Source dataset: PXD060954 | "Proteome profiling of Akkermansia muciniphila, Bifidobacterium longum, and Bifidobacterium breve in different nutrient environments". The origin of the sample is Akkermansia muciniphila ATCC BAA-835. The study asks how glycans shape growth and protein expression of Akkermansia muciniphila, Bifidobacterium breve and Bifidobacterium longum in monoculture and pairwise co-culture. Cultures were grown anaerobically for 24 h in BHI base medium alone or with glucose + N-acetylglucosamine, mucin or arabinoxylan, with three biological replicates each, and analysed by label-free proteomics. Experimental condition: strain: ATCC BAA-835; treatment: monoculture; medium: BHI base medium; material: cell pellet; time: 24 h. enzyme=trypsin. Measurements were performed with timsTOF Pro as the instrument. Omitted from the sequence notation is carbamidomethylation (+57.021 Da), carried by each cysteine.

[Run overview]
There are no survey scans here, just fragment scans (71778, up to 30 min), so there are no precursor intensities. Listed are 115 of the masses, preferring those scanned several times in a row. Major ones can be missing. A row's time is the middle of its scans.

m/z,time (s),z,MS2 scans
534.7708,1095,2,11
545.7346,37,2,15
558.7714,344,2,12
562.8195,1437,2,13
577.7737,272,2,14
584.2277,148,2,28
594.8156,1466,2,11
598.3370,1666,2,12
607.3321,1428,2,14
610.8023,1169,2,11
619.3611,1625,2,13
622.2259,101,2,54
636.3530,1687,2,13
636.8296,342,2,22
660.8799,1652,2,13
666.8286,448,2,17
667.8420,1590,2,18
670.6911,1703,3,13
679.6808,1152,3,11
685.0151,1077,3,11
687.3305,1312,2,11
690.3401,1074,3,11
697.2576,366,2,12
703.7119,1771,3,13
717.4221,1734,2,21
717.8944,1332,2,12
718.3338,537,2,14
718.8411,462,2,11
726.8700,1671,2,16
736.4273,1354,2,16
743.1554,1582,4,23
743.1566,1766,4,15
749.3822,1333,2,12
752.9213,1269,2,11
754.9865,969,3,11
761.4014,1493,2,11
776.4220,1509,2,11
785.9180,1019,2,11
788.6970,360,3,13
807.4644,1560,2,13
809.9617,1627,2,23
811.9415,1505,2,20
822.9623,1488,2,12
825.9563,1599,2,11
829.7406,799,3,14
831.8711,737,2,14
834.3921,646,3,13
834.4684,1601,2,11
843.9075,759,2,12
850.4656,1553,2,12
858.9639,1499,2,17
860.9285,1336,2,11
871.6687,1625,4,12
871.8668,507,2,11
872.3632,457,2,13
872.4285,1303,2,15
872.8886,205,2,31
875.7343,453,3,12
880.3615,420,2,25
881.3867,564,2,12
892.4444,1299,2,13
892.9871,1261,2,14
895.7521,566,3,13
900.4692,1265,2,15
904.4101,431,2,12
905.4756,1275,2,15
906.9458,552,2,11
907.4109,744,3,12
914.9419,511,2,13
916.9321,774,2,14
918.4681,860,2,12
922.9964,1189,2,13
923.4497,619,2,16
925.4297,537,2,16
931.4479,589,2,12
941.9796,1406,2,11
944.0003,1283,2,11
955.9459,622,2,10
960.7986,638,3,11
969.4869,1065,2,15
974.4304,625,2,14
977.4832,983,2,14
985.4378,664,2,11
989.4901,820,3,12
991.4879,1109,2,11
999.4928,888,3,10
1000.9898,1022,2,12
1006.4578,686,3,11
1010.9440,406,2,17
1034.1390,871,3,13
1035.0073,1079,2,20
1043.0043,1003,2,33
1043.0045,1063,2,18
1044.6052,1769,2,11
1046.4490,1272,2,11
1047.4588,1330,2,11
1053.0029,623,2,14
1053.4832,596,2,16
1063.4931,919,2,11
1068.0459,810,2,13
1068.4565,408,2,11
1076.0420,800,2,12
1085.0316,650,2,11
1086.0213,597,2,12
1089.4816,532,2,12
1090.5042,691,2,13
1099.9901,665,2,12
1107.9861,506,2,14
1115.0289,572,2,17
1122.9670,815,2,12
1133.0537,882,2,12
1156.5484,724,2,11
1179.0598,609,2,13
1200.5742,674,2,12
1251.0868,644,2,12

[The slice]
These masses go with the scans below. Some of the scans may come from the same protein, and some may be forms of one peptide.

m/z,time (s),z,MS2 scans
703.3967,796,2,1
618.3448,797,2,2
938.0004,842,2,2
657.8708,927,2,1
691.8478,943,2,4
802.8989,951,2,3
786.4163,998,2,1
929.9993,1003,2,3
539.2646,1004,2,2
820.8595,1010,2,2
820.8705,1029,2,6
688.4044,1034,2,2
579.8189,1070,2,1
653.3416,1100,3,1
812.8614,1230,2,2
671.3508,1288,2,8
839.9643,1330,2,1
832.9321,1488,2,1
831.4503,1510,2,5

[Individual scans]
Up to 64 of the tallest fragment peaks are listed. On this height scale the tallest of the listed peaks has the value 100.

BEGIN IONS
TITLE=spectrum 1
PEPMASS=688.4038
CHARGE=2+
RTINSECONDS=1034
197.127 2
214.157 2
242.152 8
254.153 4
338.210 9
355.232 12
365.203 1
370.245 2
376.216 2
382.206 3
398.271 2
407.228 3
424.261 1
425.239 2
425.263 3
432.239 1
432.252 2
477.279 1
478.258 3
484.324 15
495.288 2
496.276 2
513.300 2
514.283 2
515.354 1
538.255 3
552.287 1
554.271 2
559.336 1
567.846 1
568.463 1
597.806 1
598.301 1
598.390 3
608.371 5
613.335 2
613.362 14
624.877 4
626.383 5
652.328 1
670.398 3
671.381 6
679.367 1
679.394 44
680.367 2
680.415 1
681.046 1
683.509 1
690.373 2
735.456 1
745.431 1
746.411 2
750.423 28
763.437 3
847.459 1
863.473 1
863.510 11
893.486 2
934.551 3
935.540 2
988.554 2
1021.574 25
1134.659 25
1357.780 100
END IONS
Shortlist:
* QLLSALHEPIVR (0.99)
Protein: Major facilitator superfamily MFS_1 (Amuc_1424, B2UKX3)
Peak identities: 484.324 = y4; 613.362 = y5; 750.423 = y6; 863.510 = y7; 432.252 = y7^2; 934.551 = y8; 1021.574 = y9; 1134.659 = y10; 242.152 = b2; 355.232 = b3; 513.300 = b5; 626.383 = b6; 763.437 = b7; 370.245 = y3-NH3; 338.210 = b3-NH3; 424.261 = b4-H2O; 425.239 = b4-NH3; 495.288 = b5-H2O; 496.276 = b5-NH3; 608.371 = b6-H2O; 745.431 = b7-H2O; 746.411 = b7-NH3; 214.157 = a2; 598.390 = a6; 679.394 = p-H2O^2

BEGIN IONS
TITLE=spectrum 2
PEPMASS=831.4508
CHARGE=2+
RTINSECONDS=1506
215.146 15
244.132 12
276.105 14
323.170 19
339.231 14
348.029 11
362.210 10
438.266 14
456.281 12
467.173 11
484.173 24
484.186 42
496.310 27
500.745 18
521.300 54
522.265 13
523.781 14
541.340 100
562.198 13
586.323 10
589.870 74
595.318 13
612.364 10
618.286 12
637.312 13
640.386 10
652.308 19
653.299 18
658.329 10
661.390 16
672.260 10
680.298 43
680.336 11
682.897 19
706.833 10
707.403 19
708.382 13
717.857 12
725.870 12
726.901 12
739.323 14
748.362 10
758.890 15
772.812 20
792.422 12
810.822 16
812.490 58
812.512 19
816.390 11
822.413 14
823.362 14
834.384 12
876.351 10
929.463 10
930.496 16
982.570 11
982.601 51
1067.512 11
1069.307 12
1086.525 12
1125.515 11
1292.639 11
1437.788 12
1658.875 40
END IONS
Shortlist:
* [Gln->pyro-Glu]-QGEWPVGIATVPAVVR (0.90)
Protein: Major facilitator superfamily MFS_1 (Amuc_1424, B2UKX3)
Peak identities: 541.340 = y5; 812.490 = y8; 982.601 = y10; 589.870 = y12^2; 682.897 = y13^2; 484.186 = b4; 680.298 = b6; 438.266 = internal PVGIA

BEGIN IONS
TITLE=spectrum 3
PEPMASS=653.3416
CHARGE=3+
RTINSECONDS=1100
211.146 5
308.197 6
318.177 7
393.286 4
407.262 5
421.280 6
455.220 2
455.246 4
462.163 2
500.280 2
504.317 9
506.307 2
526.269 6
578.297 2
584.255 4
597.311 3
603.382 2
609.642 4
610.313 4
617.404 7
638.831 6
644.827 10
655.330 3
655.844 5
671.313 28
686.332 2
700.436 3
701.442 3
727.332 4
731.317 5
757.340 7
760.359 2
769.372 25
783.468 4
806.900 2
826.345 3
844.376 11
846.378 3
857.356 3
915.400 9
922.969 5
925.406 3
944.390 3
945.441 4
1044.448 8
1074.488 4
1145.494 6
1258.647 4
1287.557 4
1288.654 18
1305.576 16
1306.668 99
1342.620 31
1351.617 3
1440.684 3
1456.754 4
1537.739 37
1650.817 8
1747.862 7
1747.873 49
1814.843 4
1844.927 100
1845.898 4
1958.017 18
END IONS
Shortlist:
* LPPLPVPVTEASCAAHGNK (0.99)
Protein: Major facilitator superfamily MFS_1 (Amuc_1424, B2UKX3)
Peak identities: 318.177 = y3; 526.269 = y5; 597.311 = y6; 757.340 = y7; 844.376 = y8; 915.400 = y9; 1044.448 = y10; 1145.494 = y11; 671.313 = y13^2; 1440.684 = y14; 1537.739 = y15; 769.372 = y15^2; 1650.817 = y16; 1747.873 = y17; 1844.927 = y18; 922.969 = y18^2; 211.146 = b2; 308.197 = b3; 421.280 = b4; 617.404 = b6; 760.359 = y15-H2O^2; 393.286 = a4; 1958.017 = p; 407.262 = internal PLPV; 504.317 = internal PPLPV; 603.382 = internal PLPVPV

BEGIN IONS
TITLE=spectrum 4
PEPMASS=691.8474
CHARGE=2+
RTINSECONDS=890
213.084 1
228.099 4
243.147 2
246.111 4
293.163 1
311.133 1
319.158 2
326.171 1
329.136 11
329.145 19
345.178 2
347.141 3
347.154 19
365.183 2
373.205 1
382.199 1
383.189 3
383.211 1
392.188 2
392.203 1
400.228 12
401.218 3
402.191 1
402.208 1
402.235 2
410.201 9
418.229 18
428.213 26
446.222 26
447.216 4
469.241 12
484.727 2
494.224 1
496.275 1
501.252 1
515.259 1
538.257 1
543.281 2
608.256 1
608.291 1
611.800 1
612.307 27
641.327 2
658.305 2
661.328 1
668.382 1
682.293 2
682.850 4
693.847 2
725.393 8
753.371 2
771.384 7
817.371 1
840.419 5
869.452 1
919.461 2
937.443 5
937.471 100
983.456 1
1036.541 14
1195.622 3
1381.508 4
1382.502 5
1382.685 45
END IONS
Shortlist:
* TSGTVPDLPDPAGR (0.99)
Protein: Major facilitator superfamily MFS_1 (Amuc_1424, B2UKX3)
Peak identities: 400.228 = y4; 515.259 = y5; 612.307 = y6; 725.393 = y7; 840.419 = y8; 937.471 = y9; 469.241 = y9^2; 1036.541 = y10; 641.327 = y13^2; 246.111 = b3; 347.154 = b4; 446.222 = b5; 543.281 = b6; 658.305 = b7; 771.384 = b8; 983.456 = b10; 383.211 = y4-NH3; 919.461 = y9-H2O; 228.099 = b3-H2O; 329.145 = b4-H2O; 428.213 = b5-H2O; 753.371 = b8-H2O; 319.158 = a4; 418.229 = a5; 682.850 = p-H2O^2; 1382.685 = p; 326.171 = internal PDL; 345.178 = internal SGTV

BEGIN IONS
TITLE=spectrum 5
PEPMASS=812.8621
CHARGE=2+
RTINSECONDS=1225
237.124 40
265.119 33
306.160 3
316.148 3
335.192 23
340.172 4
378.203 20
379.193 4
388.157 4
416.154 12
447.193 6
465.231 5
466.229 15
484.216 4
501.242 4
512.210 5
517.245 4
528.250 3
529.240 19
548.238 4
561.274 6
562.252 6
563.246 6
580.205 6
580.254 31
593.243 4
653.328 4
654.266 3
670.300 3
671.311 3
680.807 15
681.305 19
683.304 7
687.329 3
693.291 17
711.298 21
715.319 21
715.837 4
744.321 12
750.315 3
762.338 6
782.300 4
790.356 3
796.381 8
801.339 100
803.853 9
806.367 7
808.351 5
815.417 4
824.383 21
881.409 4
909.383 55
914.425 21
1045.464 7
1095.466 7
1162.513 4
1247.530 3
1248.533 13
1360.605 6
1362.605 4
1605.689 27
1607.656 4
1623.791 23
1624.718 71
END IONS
Shortlist:
* TYLSDMIGYDMTSK (0.99)
Protein: Major facilitator superfamily MFS_1 (Amuc_1424, B2UKX3)
Peak identities: 335.192 = y3; 466.229 = y4; 744.321 = y6; 801.339 = y7; 914.425 = y8; 1045.464 = y9; 1247.530 = y11; 1360.605 = y12; 680.807 = y12^2; 762.338 = y13^2; 265.119 = b2; 378.203 = b3; 465.231 = b4; 580.254 = b5; 711.298 = b6; 824.383 = b7; 881.409 = b8; 563.246 = y5-H2O; 562.252 = b5-H2O; 693.291 = b6-H2O; 806.367 = b7-H2O; 237.124 = a2; 683.304 = a6; 803.853 = p-H2O^2; 1624.718 = p; 316.148 = internal LSD; 447.193 = internal LSDM; 681.305 = y12^2 13C

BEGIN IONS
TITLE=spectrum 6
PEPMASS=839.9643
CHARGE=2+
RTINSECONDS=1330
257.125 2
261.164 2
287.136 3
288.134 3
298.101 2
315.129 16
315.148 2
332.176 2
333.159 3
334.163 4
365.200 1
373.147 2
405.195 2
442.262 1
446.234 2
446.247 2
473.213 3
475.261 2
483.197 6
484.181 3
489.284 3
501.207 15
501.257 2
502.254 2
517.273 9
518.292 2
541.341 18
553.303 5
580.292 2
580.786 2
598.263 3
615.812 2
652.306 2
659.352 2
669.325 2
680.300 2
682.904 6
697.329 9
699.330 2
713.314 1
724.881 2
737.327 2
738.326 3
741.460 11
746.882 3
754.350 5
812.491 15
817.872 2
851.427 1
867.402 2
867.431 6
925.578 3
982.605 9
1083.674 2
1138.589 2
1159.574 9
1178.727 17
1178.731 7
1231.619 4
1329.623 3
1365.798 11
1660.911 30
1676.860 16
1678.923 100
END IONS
Compared with scan 2, this peptide measures about 17.03 Da heavier. Shared peaks include scan 2's y5, y8, y10 and y13^2. Moved by the same mass: that scan's b4 to 501.207, b6 to 697.329.
Shortlist:
* QGEWPVGIATVPAVVR (0.99)
Protein: Major facilitator superfamily MFS_1 (Amuc_1424, B2UKX3)
Peak identities: 541.341 = y5; 741.460 = y7; 812.491 = y8; 925.578 = y9; 982.605 = y10; 1178.727 = y12; 682.904 = y13^2; 315.129 = b3; 501.207 = b4; 598.263 = b5; 697.329 = b6; 754.350 = b7; 867.431 = b8; 1138.589 = b11; 298.101 = b3-NH3; 483.197 = b4-H2O; 484.181 = b4-NH3; 680.300 = b6-NH3; 737.327 = b7-NH3; 287.136 = a3; 473.213 = a4; 1678.923 = p; 373.147 = internal GEW

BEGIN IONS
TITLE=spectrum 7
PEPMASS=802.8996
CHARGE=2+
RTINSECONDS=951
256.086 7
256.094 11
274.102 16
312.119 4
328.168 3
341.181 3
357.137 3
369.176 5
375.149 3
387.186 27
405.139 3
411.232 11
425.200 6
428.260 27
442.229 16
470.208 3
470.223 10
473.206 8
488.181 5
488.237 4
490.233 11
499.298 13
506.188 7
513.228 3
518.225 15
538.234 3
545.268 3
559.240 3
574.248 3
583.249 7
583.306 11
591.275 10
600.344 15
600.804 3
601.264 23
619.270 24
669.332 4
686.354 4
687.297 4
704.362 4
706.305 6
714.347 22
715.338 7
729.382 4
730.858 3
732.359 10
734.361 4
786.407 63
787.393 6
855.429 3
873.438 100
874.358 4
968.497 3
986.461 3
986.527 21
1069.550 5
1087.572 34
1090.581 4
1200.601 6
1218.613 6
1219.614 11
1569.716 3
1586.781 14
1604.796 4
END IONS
Shortlist:
* GSEIMTISGETAPGVR (0.99)
Protein: Major facilitator superfamily MFS_1 (Amuc_1424, B2UKX3)
Peak identities: 428.260 = y4; 499.298 = y5; 600.344 = y6; 729.382 = y7; 786.407 = y8; 873.438 = y9; 986.527 = y10; 1087.572 = y11; 1218.613 = y12; 274.102 = b3; 387.186 = b4; 518.225 = b5; 619.270 = b6; 732.359 = b7; 411.232 = y4-NH3; 855.429 = y9-H2O; 1069.550 = y11-H2O; 1200.601 = y12-H2O; 600.804 = y12-H2O^2; 256.094 = b3-H2O; 369.176 = b4-H2O; 601.264 = b6-H2O; 714.347 = b7-H2O; 490.233 = a5; 591.275 = a6; 704.362 = a7; 1604.796 = p; 375.149 = internal SGET

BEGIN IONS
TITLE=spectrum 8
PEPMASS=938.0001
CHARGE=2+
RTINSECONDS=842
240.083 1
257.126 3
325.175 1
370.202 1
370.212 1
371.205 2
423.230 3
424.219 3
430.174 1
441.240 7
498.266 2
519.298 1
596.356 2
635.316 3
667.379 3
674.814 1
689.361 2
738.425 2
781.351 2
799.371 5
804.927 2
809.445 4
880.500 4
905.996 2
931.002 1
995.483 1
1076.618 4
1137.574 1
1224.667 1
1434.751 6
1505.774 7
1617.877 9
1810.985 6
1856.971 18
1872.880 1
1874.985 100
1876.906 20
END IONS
Shortlist:
* QQLAGPGM[Oxidation]PVAAAAGPAPVR (0.90)
Protein: Major facilitator superfamily MFS_1 (Amuc_1424, B2UKX3)
Peak identities: 596.356 = y6; 667.379 = y7; 738.425 = y8; 880.500 = y10; 1076.618 = y12; 689.361 = y15^2; 1434.751 = y16; 1505.774 = y17; 257.126 = b2; 370.212 = b3; 441.240 = b4; 498.266 = b5; 799.371 = b8; 995.483 = b10; 1137.574 = b12; 423.230 = b4-H2O; 424.219 = b4-NH3; 635.316 = b7-NH3; 781.351 = b8-H2O; 905.996 = p-CH4SO^2; 1874.985 = p

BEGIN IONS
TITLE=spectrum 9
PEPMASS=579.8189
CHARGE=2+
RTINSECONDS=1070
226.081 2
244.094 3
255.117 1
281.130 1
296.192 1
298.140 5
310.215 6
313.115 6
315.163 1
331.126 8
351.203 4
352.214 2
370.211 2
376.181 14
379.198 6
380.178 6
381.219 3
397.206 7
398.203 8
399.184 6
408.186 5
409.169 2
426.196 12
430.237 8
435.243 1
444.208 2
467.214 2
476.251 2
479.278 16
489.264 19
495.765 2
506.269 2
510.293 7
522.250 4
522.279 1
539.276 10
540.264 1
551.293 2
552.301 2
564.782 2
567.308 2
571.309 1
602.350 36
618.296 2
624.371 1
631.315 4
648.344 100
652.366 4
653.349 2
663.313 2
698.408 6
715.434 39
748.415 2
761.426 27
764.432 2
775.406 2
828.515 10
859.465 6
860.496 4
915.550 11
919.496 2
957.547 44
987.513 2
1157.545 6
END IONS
Shortlist:
* ENSILLIGGDK (0.60)
* ENSIILIGGDK (0.35)
These differ only by I and L, which have the same mass.
Protein: Major facilitator superfamily MFS_1 (Amuc_1424, B2UKX3)
Peak identities for the leading candidate: 376.181 = y4; 489.264 = y5; 602.350 = y6; 715.434 = y7; 828.515 = y8; 915.550 = y9; 244.094 = b2; 331.126 = b3; 444.208 = b4; 698.408 = y7-NH3; 226.081 = b2-H2O; 313.115 = b3-H2O; 426.196 = b4-H2O; 539.276 = b5-H2O; 540.264 = b5-NH3; 652.366 = b6-H2O; 653.349 = b6-NH3; 571.309 = p-NH3^2; 315.163 = internal NSI
Looks chimeric with: EAPVIPFGTAR (2+), giving 298.140 = b3; 397.206 = b4; 510.293 = b5; 551.293 = y5; 648.344 = y6; 761.426 = y7; 860.496 = y8; 957.547 = y9

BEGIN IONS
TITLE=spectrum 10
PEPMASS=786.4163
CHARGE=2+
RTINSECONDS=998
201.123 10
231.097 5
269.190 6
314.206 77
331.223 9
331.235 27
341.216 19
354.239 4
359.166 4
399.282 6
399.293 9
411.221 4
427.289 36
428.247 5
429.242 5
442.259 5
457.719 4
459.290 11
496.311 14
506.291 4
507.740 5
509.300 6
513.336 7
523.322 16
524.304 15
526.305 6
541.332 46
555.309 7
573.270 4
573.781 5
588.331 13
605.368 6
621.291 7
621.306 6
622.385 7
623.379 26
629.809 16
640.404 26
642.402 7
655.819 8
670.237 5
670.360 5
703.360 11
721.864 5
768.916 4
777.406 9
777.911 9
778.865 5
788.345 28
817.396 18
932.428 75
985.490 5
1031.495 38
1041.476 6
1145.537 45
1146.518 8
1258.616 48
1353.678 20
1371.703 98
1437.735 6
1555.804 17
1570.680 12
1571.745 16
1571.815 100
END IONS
Shortlist:
* TVLLNVDNDEQAIK (0.99)
Protein: Major facilitator superfamily MFS_1 (Amuc_1424, B2UKX3)
Peak identities: 331.235 = y3; 459.290 = y4; 588.331 = y5; 703.360 = y6; 817.396 = y7; 932.428 = y8; 1031.495 = y9; 1145.537 = y10; 573.270 = y10^2; 1258.616 = y11; 629.809 = y11^2; 1371.703 = y12; 201.123 = b2; 314.206 = b3; 427.289 = b4; 541.332 = b5; 640.404 = b6; 442.259 = y4-NH3; 457.719 = y8-H2O^2; 507.740 = y9-NH3^2; 621.306 = y11-NH3^2; 1353.678 = y12-H2O; 523.322 = b5-H2O; 524.304 = b5-NH3; 622.385 = b6-H2O; 623.379 = b6-NH3; 399.293 = a4; 513.336 = a5; 777.406 = p-H2O^2; 777.911 = p-NH3^2; 1571.815 = p; 341.216 = internal LLN

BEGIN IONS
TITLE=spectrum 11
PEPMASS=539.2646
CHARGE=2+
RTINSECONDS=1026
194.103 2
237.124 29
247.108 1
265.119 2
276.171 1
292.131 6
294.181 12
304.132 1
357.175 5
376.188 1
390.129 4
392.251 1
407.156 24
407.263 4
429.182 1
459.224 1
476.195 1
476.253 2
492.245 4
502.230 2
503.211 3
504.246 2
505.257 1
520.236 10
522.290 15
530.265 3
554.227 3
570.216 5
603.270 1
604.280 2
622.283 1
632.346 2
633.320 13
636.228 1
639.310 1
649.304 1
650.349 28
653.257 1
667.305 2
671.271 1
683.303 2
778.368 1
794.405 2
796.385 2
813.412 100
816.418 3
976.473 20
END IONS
Shortlist:
* TYYQDIFK (0.99)
Protein: Major facilitator superfamily MFS_1 (Amuc_1424, B2UKX3)
Peak identities: 294.181 = y2; 407.263 = y3; 522.290 = y4; 650.349 = y5; 813.412 = y6; 976.473 = y7; 265.119 = b2; 671.271 = b5; 276.171 = y2-H2O; 632.346 = y5-H2O; 633.320 = y5-NH3; 796.385 = y6-NH3; 247.108 = b2-H2O; 653.257 = b5-H2O; 237.124 = a2; 530.265 = p-H2O^2; 292.131 = internal YQ; 357.175 = internal QDI; 376.188 = internal DIF; 407.156 = internal YQD; 504.246 = internal QDIF; 520.236 = internal YQDI; 570.216 = internal YYQD

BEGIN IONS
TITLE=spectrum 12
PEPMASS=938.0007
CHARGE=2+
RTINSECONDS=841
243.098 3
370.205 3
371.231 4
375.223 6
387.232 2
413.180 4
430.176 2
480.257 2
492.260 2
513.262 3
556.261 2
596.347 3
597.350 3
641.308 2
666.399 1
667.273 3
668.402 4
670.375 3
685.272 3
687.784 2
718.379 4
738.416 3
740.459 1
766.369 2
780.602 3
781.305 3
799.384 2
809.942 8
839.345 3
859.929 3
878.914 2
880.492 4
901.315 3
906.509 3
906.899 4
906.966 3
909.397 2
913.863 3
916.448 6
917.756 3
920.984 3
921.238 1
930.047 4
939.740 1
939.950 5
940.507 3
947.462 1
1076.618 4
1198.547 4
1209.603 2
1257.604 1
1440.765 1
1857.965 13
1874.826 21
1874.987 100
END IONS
Same precursor as scan 8 and at about the same time. Shared peaks include that scan's b3, b8, y6, y8, y10 and y12.
Shortlist:
* QQLAGPGM[Oxidation]PVAAAAGPAPVR (0.90)
Protein: Major facilitator superfamily MFS_1 (Amuc_1424, B2UKX3)
Peak identities: 371.231 = y3; 596.347 = y6; 738.416 = y8; 880.492 = y10; 1076.618 = y12; 809.942 = y18^2; 370.205 = b3; 799.384 = b8; 480.257 = b5-H2O; 1874.987 = p

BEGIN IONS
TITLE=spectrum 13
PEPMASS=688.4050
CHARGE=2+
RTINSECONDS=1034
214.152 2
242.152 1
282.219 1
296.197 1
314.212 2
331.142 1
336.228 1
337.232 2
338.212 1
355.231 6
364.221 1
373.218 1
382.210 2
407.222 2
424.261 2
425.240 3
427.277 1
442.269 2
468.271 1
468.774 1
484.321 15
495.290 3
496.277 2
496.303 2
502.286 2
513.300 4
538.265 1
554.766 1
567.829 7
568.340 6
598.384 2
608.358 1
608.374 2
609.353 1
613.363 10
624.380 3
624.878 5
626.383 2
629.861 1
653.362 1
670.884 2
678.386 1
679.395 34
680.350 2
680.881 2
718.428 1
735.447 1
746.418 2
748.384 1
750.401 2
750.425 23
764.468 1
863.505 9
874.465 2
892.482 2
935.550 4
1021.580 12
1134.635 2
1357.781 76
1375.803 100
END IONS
Same precursor as scan 1 and at about the same time. The peaks in common include that scan's b3, b5, b6, y4, y5, y6, y7 and y9.
Shortlist:
* QLLSALHEPIVR (0.99)
Protein: Major facilitator superfamily MFS_1 (Amuc_1424, B2UKX3)
Peak identities: 484.321 = y4; 613.363 = y5; 750.425 = y6; 863.505 = y7; 1021.580 = y9; 567.829 = y10^2; 624.380 = y11^2; 242.152 = b2; 355.231 = b3; 442.269 = b4; 513.300 = b5; 626.383 = b6; 892.482 = b8; 502.286 = y9-H2O^2; 425.240 = b4-NH3; 495.290 = b5-H2O; 496.277 = b5-NH3; 608.374 = b6-H2O; 609.353 = b6-NH3; 746.418 = b7-NH3; 373.218 = b7-H2O^2; 874.465 = b8-H2O; 214.152 = a2; 598.384 = a6; 679.395 = p-H2O^2; 1375.803 = p; 624.878 = y11^2 13C

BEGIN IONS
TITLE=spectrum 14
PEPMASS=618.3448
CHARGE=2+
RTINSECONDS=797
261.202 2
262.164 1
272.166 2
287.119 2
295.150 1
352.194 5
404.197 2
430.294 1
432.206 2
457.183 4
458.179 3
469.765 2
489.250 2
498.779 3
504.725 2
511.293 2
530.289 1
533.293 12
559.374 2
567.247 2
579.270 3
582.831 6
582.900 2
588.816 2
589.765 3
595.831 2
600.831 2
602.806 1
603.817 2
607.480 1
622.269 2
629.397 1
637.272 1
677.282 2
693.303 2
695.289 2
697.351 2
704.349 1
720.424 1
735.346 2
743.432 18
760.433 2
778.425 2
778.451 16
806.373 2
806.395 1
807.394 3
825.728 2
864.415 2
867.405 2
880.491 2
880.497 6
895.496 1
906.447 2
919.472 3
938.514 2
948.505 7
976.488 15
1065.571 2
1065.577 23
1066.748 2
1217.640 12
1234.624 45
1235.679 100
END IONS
Shortlist:
* AVAGGHNAQGILK (0.99)
Protein: Major facilitator superfamily MFS_1 (Amuc_1424, B2UKX3)
Peak identities: 430.294 = y4; 629.397 = y6; 743.432 = y7; 880.497 = y8; 1065.577 = y11; 533.293 = y11^2; 582.831 = y12^2; 806.395 = b9; 432.206 = b10^2; 976.488 = b11; 295.150 = b7-H2O^2; 1235.679 = p

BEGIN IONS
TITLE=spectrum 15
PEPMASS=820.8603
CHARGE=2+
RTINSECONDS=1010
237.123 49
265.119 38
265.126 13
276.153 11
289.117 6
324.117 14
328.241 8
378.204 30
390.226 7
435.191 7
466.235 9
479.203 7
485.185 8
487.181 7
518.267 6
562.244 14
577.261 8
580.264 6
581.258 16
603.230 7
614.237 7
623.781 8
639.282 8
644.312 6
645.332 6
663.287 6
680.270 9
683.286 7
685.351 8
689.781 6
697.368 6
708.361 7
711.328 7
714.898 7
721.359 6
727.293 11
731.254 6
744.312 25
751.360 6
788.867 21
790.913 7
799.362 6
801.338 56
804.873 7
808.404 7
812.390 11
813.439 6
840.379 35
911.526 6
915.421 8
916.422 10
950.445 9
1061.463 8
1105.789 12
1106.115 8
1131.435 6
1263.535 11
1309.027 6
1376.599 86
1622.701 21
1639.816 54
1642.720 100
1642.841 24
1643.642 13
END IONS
Against scan 5, the neutral mass is about 16.00 Da heavier. The peaks in common include that scan's b2, b3, b5, y4, y6 and y7. Shifted by that mass: scan 5's b6 to 727.293, b7 to 840.379, y9 to 1061.463, y11 to 1263.535, y12 to 1376.599.
Shortlist:
* TYLSDM[Oxidation]IGYDMTSK (0.99)
Protein: Major facilitator superfamily MFS_1 (Amuc_1424, B2UKX3)
Peak identities: 466.235 = y4; 581.258 = y5; 744.312 = y6; 801.338 = y7; 1061.463 = y9; 1263.535 = y11; 1376.599 = y12; 265.119 = b2; 378.204 = b3; 580.264 = b5; 727.293 = b6; 840.379 = b7; 562.244 = b5-H2O; 237.123 = a2; 812.390 = a7; 788.867 = p-CH4SO^2

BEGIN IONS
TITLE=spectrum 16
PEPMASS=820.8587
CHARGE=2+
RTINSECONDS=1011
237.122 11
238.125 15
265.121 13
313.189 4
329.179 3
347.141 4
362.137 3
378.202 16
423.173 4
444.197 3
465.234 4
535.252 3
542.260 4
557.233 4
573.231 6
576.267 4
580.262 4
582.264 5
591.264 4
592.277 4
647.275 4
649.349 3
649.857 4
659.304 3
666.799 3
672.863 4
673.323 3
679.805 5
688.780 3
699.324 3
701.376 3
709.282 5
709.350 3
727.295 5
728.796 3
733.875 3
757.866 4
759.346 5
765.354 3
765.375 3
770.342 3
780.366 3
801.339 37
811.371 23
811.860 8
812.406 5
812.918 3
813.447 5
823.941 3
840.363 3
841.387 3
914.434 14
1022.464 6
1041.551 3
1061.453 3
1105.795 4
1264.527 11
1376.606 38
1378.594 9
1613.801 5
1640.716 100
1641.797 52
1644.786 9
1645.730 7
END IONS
The same precursor as scan 15 and at about the same time. The peaks in common include that scan's b2, b3, b5, b6, y7, y9 and y12.
Shortlist:
* TYLSDM[Oxidation]IGYDMTSK (0.99)
Protein: Major facilitator superfamily MFS_1 (Amuc_1424, B2UKX3)
Peak identities: 801.339 = y7; 914.434 = y8; 1061.453 = y9; 1376.606 = y12; 770.342 = y13^2; 265.121 = b2; 378.202 = b3; 465.234 = b4; 580.262 = b5; 727.295 = b6; 679.805 = y12-H2O^2; 709.282 = b6-H2O; 237.122 = a2; 811.860 = p-H2O^2; 1640.716 = p

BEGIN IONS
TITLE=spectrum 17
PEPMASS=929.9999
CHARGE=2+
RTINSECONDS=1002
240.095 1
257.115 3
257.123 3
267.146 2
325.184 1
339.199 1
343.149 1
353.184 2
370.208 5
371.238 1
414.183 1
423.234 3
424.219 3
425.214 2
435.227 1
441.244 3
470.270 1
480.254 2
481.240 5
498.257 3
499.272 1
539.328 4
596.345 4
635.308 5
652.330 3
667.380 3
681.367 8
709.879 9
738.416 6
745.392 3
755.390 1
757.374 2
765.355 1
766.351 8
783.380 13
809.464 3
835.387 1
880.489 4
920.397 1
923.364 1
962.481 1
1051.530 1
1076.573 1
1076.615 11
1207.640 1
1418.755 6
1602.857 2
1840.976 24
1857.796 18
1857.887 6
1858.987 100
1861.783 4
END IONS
Relative to scan 8, this peptide measures about 16.00 Da lighter. Recurring here: scan 8's b3, b4, b5, y6, y7, y8, y10 and y12. Shifted by that mass, divided by the ion's charge: that scan's b8 to 783.380, y15^2 to 681.367, y16 to 1418.755.
Shortlist:
* QQLAGPGMPVAAAAGPAPVR (0.99)
Protein: Major facilitator superfamily MFS_1 (Amuc_1424, B2UKX3)
Peak identities: 371.238 = y3; 539.328 = y5; 596.345 = y6; 667.380 = y7; 738.416 = y8; 809.464 = y9; 880.489 = y10; 1076.615 = y12; 1207.640 = y13; 681.367 = y15^2; 1418.755 = y16; 709.879 = y16^2; 745.392 = y17^2; 1602.857 = y18; 257.123 = b2; 370.208 = b3; 441.244 = b4; 498.257 = b5; 652.330 = b7; 783.380 = b8; 240.095 = b2-NH3; 353.184 = b3-NH3; 423.234 = b4-H2O; 424.219 = b4-NH3; 480.254 = b5-H2O; 481.240 = b5-NH3; 635.308 = b7-NH3; 765.355 = b8-H2O; 766.351 = b8-NH3; 962.481 = b10-NH3; 470.270 = a5; 1858.987 = p; 339.199 = internal LAGP

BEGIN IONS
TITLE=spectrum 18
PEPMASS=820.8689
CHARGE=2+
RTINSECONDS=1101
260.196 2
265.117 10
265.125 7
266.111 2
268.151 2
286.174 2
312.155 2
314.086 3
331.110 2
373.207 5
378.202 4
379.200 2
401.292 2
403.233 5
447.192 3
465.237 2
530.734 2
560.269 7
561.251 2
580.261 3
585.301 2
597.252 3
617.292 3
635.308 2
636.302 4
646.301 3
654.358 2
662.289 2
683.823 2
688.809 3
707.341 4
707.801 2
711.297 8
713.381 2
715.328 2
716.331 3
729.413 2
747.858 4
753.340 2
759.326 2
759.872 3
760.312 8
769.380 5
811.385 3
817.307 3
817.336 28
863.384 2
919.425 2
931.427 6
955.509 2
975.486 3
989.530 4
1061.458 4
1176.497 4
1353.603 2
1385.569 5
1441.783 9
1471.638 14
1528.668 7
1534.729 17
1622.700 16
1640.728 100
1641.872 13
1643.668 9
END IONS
The same precursor as scan 15, but 2 min later. A modification may sit on another residue here, which would move the fragments between the two sites. Shared peaks include that scan's b2, b3, b5 and y9.
Shortlist:
* TYLSDMIGYDM[Oxidation]TSK (0.90)
Protein: Major facilitator superfamily MFS_1 (Amuc_1424, B2UKX3)
Peak identities: 597.252 = y5; 760.312 = y6; 817.336 = y7; 1061.458 = y9; 1176.497 = y10; 688.809 = y12^2; 265.117 = b2; 378.202 = b3; 465.237 = b4; 580.261 = b5; 711.297 = b6; 753.340 = y7-CH4SO; 863.384 = b8-H2O

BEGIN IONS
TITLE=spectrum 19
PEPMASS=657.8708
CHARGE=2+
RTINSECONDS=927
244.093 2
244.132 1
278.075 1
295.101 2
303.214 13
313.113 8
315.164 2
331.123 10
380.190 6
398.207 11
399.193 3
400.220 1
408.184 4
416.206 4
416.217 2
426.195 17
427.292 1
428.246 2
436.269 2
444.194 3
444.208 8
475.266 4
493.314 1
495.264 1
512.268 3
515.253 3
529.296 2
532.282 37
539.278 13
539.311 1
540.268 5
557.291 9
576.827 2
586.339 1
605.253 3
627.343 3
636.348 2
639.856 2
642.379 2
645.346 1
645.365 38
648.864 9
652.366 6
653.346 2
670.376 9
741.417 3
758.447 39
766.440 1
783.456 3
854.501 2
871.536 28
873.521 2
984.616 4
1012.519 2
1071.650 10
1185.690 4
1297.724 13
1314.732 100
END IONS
Shortlist:
* ENSILLIGGDKR (0.60)
* ENSIILIGGDKR (0.35)
These differ only by I and L, which have the same mass.
Protein: Major facilitator superfamily MFS_1 (Amuc_1424, B2UKX3)
Peak identities for the leading candidate: 303.214 = y2; 475.266 = y4; 532.282 = y5; 645.365 = y6; 758.447 = y7; 871.536 = y8; 436.269 = y8^2; 984.616 = y9; 1071.650 = y10; 1185.690 = y11; 244.093 = b2; 331.123 = b3; 444.208 = b4; 557.291 = b5; 670.376 = b6; 783.456 = b7; 1012.519 = b10; 515.253 = y5-NH3; 741.417 = y7-NH3; 854.501 = y8-NH3; 313.113 = b3-H2O; 426.195 = b4-H2O; 539.278 = b5-H2O; 540.268 = b5-NH3; 652.366 = b6-H2O; 653.346 = b6-NH3; 766.440 = b7-NH3; 529.296 = a5; 642.379 = a6; 648.864 = p-H2O^2; 1314.732 = p; 315.164 = internal NSI; 427.292 = internal SILL; 428.246 = internal NSIL

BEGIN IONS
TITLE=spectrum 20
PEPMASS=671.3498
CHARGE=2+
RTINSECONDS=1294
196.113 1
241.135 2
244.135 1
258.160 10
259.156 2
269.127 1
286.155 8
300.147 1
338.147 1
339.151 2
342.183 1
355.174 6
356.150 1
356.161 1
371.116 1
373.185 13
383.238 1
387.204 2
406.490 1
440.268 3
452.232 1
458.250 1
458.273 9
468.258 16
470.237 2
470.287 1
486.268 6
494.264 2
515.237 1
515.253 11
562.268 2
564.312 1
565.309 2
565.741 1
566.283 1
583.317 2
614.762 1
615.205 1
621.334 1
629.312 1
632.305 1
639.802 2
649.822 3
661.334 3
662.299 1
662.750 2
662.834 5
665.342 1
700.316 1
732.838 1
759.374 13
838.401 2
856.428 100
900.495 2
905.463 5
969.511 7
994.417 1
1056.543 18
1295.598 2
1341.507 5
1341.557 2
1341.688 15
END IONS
Shortlist:
* WVSLPPFPGEGR (0.90)
Protein: Major facilitator superfamily MFS_1 (Amuc_1424, B2UKX3)
Peak identities: 515.253 = y5; 759.374 = y7; 856.428 = y8; 969.511 = y9; 1056.543 = y10; 286.155 = b2; 373.185 = b3; 486.268 = b4; 583.317 = b5; 355.174 = b3-H2O; 468.258 = b4-H2O; 565.309 = b5-H2O; 258.160 = a2; 458.273 = a4; 662.834 = p-NH3^2; 1341.688 = p

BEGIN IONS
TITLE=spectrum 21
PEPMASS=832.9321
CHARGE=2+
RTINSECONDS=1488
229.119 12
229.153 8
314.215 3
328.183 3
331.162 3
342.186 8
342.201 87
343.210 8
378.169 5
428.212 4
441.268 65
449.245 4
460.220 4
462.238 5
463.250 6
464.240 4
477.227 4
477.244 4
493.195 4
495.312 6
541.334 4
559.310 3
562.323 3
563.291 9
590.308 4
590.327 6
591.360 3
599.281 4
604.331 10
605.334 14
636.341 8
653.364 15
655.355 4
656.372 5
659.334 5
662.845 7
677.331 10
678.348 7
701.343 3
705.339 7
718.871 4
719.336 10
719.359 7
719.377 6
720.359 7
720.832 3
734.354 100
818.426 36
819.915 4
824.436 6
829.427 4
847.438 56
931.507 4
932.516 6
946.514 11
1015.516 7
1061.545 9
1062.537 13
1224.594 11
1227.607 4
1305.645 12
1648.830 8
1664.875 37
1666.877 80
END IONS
Shortlist:
* DILVYDVIGNTWTR (0.99)
Protein: Major facilitator superfamily MFS_1 (Amuc_1424, B2UKX3)
Peak identities: 563.291 = y4; 677.331 = y5; 734.354 = y6; 847.438 = y7; 946.514 = y8; 1224.594 = y10; 718.871 = y12^2; 229.119 = b2; 342.201 = b3; 441.268 = b4; 604.331 = b5; 719.359 = b6; 818.426 = b7; 931.507 = b8; 829.427 = y7-H2O; 1305.645 = y11-H2O; 701.343 = b6-H2O; 328.183 = internal DVI; 719.377 = y12^2 13C

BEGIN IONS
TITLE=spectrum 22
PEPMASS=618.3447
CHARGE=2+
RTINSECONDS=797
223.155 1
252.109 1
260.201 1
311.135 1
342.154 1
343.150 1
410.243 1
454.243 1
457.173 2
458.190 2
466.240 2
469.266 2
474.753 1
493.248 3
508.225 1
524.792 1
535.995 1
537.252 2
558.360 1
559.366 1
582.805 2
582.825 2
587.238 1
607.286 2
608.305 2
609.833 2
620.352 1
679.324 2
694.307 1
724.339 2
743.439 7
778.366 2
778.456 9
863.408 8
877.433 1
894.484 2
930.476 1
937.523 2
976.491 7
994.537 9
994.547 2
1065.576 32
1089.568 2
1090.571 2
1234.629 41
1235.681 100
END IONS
The same precursor as scan 14 and at about the same time. The peaks in common include that scan's b11, y7, y11 and y12^2.
Shortlist:
* AVAGGHNAQGILK (0.99)
Protein: Major facilitator superfamily MFS_1 (Amuc_1424, B2UKX3)
Peak identities: 260.201 = y2; 558.360 = y5; 743.439 = y7; 937.523 = y9; 469.266 = y9^2; 994.547 = y10; 1065.576 = y11; 582.825 = y12^2; 493.248 = b6; 607.286 = b7; 863.408 = b10; 976.491 = b11; 1089.568 = b12; 609.833 = p-NH3^2; 1235.681 = p; 252.109 = internal GGH; 1090.571 = b12 13C

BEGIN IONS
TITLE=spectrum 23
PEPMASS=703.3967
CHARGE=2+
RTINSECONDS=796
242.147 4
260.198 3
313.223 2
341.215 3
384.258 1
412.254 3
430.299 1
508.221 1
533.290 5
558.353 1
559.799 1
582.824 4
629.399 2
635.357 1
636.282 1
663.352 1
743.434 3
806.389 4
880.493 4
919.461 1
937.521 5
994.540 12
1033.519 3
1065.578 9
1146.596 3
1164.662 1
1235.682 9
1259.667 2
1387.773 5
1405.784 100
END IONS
Against scan 14, this peptide measures about 170.10 Da heavier. The peaks in common include that scan's y4, y6, y7, y8, y11, y11^2 and y12^2. Moved by the same mass: that scan's b11 to 1146.596 (b13 here).
Shortlist:
* GLAVAGGHNAQGILK (0.99)
Protein: Major facilitator superfamily MFS_1 (Amuc_1424, B2UKX3)
Peak identities: 260.198 = y2; 430.299 = y4; 558.353 = y5; 629.399 = y6; 743.434 = y7; 880.493 = y8; 937.521 = y9; 994.540 = y10; 1065.578 = y11; 533.290 = y11^2; 1164.662 = y12; 582.824 = y12^2; 1235.682 = y13; 242.147 = b3; 341.215 = b4; 412.254 = b5; 663.352 = b8; 1033.519 = b12; 1146.596 = b13; 1259.667 = b14; 313.223 = a4; 384.258 = a5; 635.357 = a8; 1405.784 = p

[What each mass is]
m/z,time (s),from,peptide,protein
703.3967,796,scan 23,GLAVAGGHNAQGILK,Major facilitator superfamily MFS_1 (B2UKX3)
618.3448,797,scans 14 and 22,AVAGGHNAQGILK,Major facilitator superfamily MFS_1 (B2UKX3)
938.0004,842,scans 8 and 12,QQLAGPGM[Oxidation]PVAAAAGPAPVR,Major facilitator superfamily MFS_1 (B2UKX3)
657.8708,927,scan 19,ENSILLIGGDKR (I or L uncertain),Major facilitator superfamily MFS_1 (B2UKX3)
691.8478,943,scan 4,TSGTVPDLPDPAGR,Major facilitator superfamily MFS_1 (B2UKX3)
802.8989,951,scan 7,GSEIMTISGETAPGVR,Major facilitator superfamily MFS_1 (B2UKX3)
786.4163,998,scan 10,TVLLNVDNDEQAIK,Major facilitator superfamily MFS_1 (B2UKX3)
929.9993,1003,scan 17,QQLAGPGMPVAAAAGPAPVR,Major facilitator superfamily MFS_1 (B2UKX3)
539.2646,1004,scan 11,TYYQDIFK,Major facilitator superfamily MFS_1 (B2UKX3)
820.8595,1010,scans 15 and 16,TYLSDM[Oxidation]IGYDMTSK,Major facilitator superfamily MFS_1 (B2UKX3)
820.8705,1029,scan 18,TYLSDMIGYDM[Oxidation]TSK,Major facilitator superfamily MFS_1 (B2UKX3)
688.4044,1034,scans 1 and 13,QLLSALHEPIVR,Major facilitator superfamily MFS_1 (B2UKX3)
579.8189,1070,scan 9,ENSILLIGGDK (I or L uncertain),Major facilitator superfamily MFS_1 (B2UKX3)
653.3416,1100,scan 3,LPPLPVPVTEASCAAHGNK,Major facilitator superfamily MFS_1 (B2UKX3)
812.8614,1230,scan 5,TYLSDMIGYDMTSK,Major facilitator superfamily MFS_1 (B2UKX3)
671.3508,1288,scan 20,WVSLPPFPGEGR,Major facilitator superfamily MFS_1 (B2UKX3)
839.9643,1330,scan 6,QGEWPVGIATVPAVVR,Major facilitator superfamily MFS_1 (B2UKX3)
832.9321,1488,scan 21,DILVYDVIGNTWTR,Major facilitator superfamily MFS_1 (B2UKX3)
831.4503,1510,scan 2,[Gln->pyro-Glu]-QGEWPVGIATVPAVVR,Major facilitator superfamily MFS_1 (B2UKX3)

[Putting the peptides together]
- Scans 1, 2, 3, 4, 5, 6, 7, 8, 9, 10, 11, 12, 13, 14, 15, 16, 17, 18, 19, 20, 21, 22 and 23: 15 peptides of Major facilitator superfamily MFS_1 (Amuc_1424, B2UKX3). These scans cover residues 39-52, 94-101, 128-142, 156-174, 207-218, 249-262, 273-304, 319-364, 442-453 and 622-635 of its 850 residues.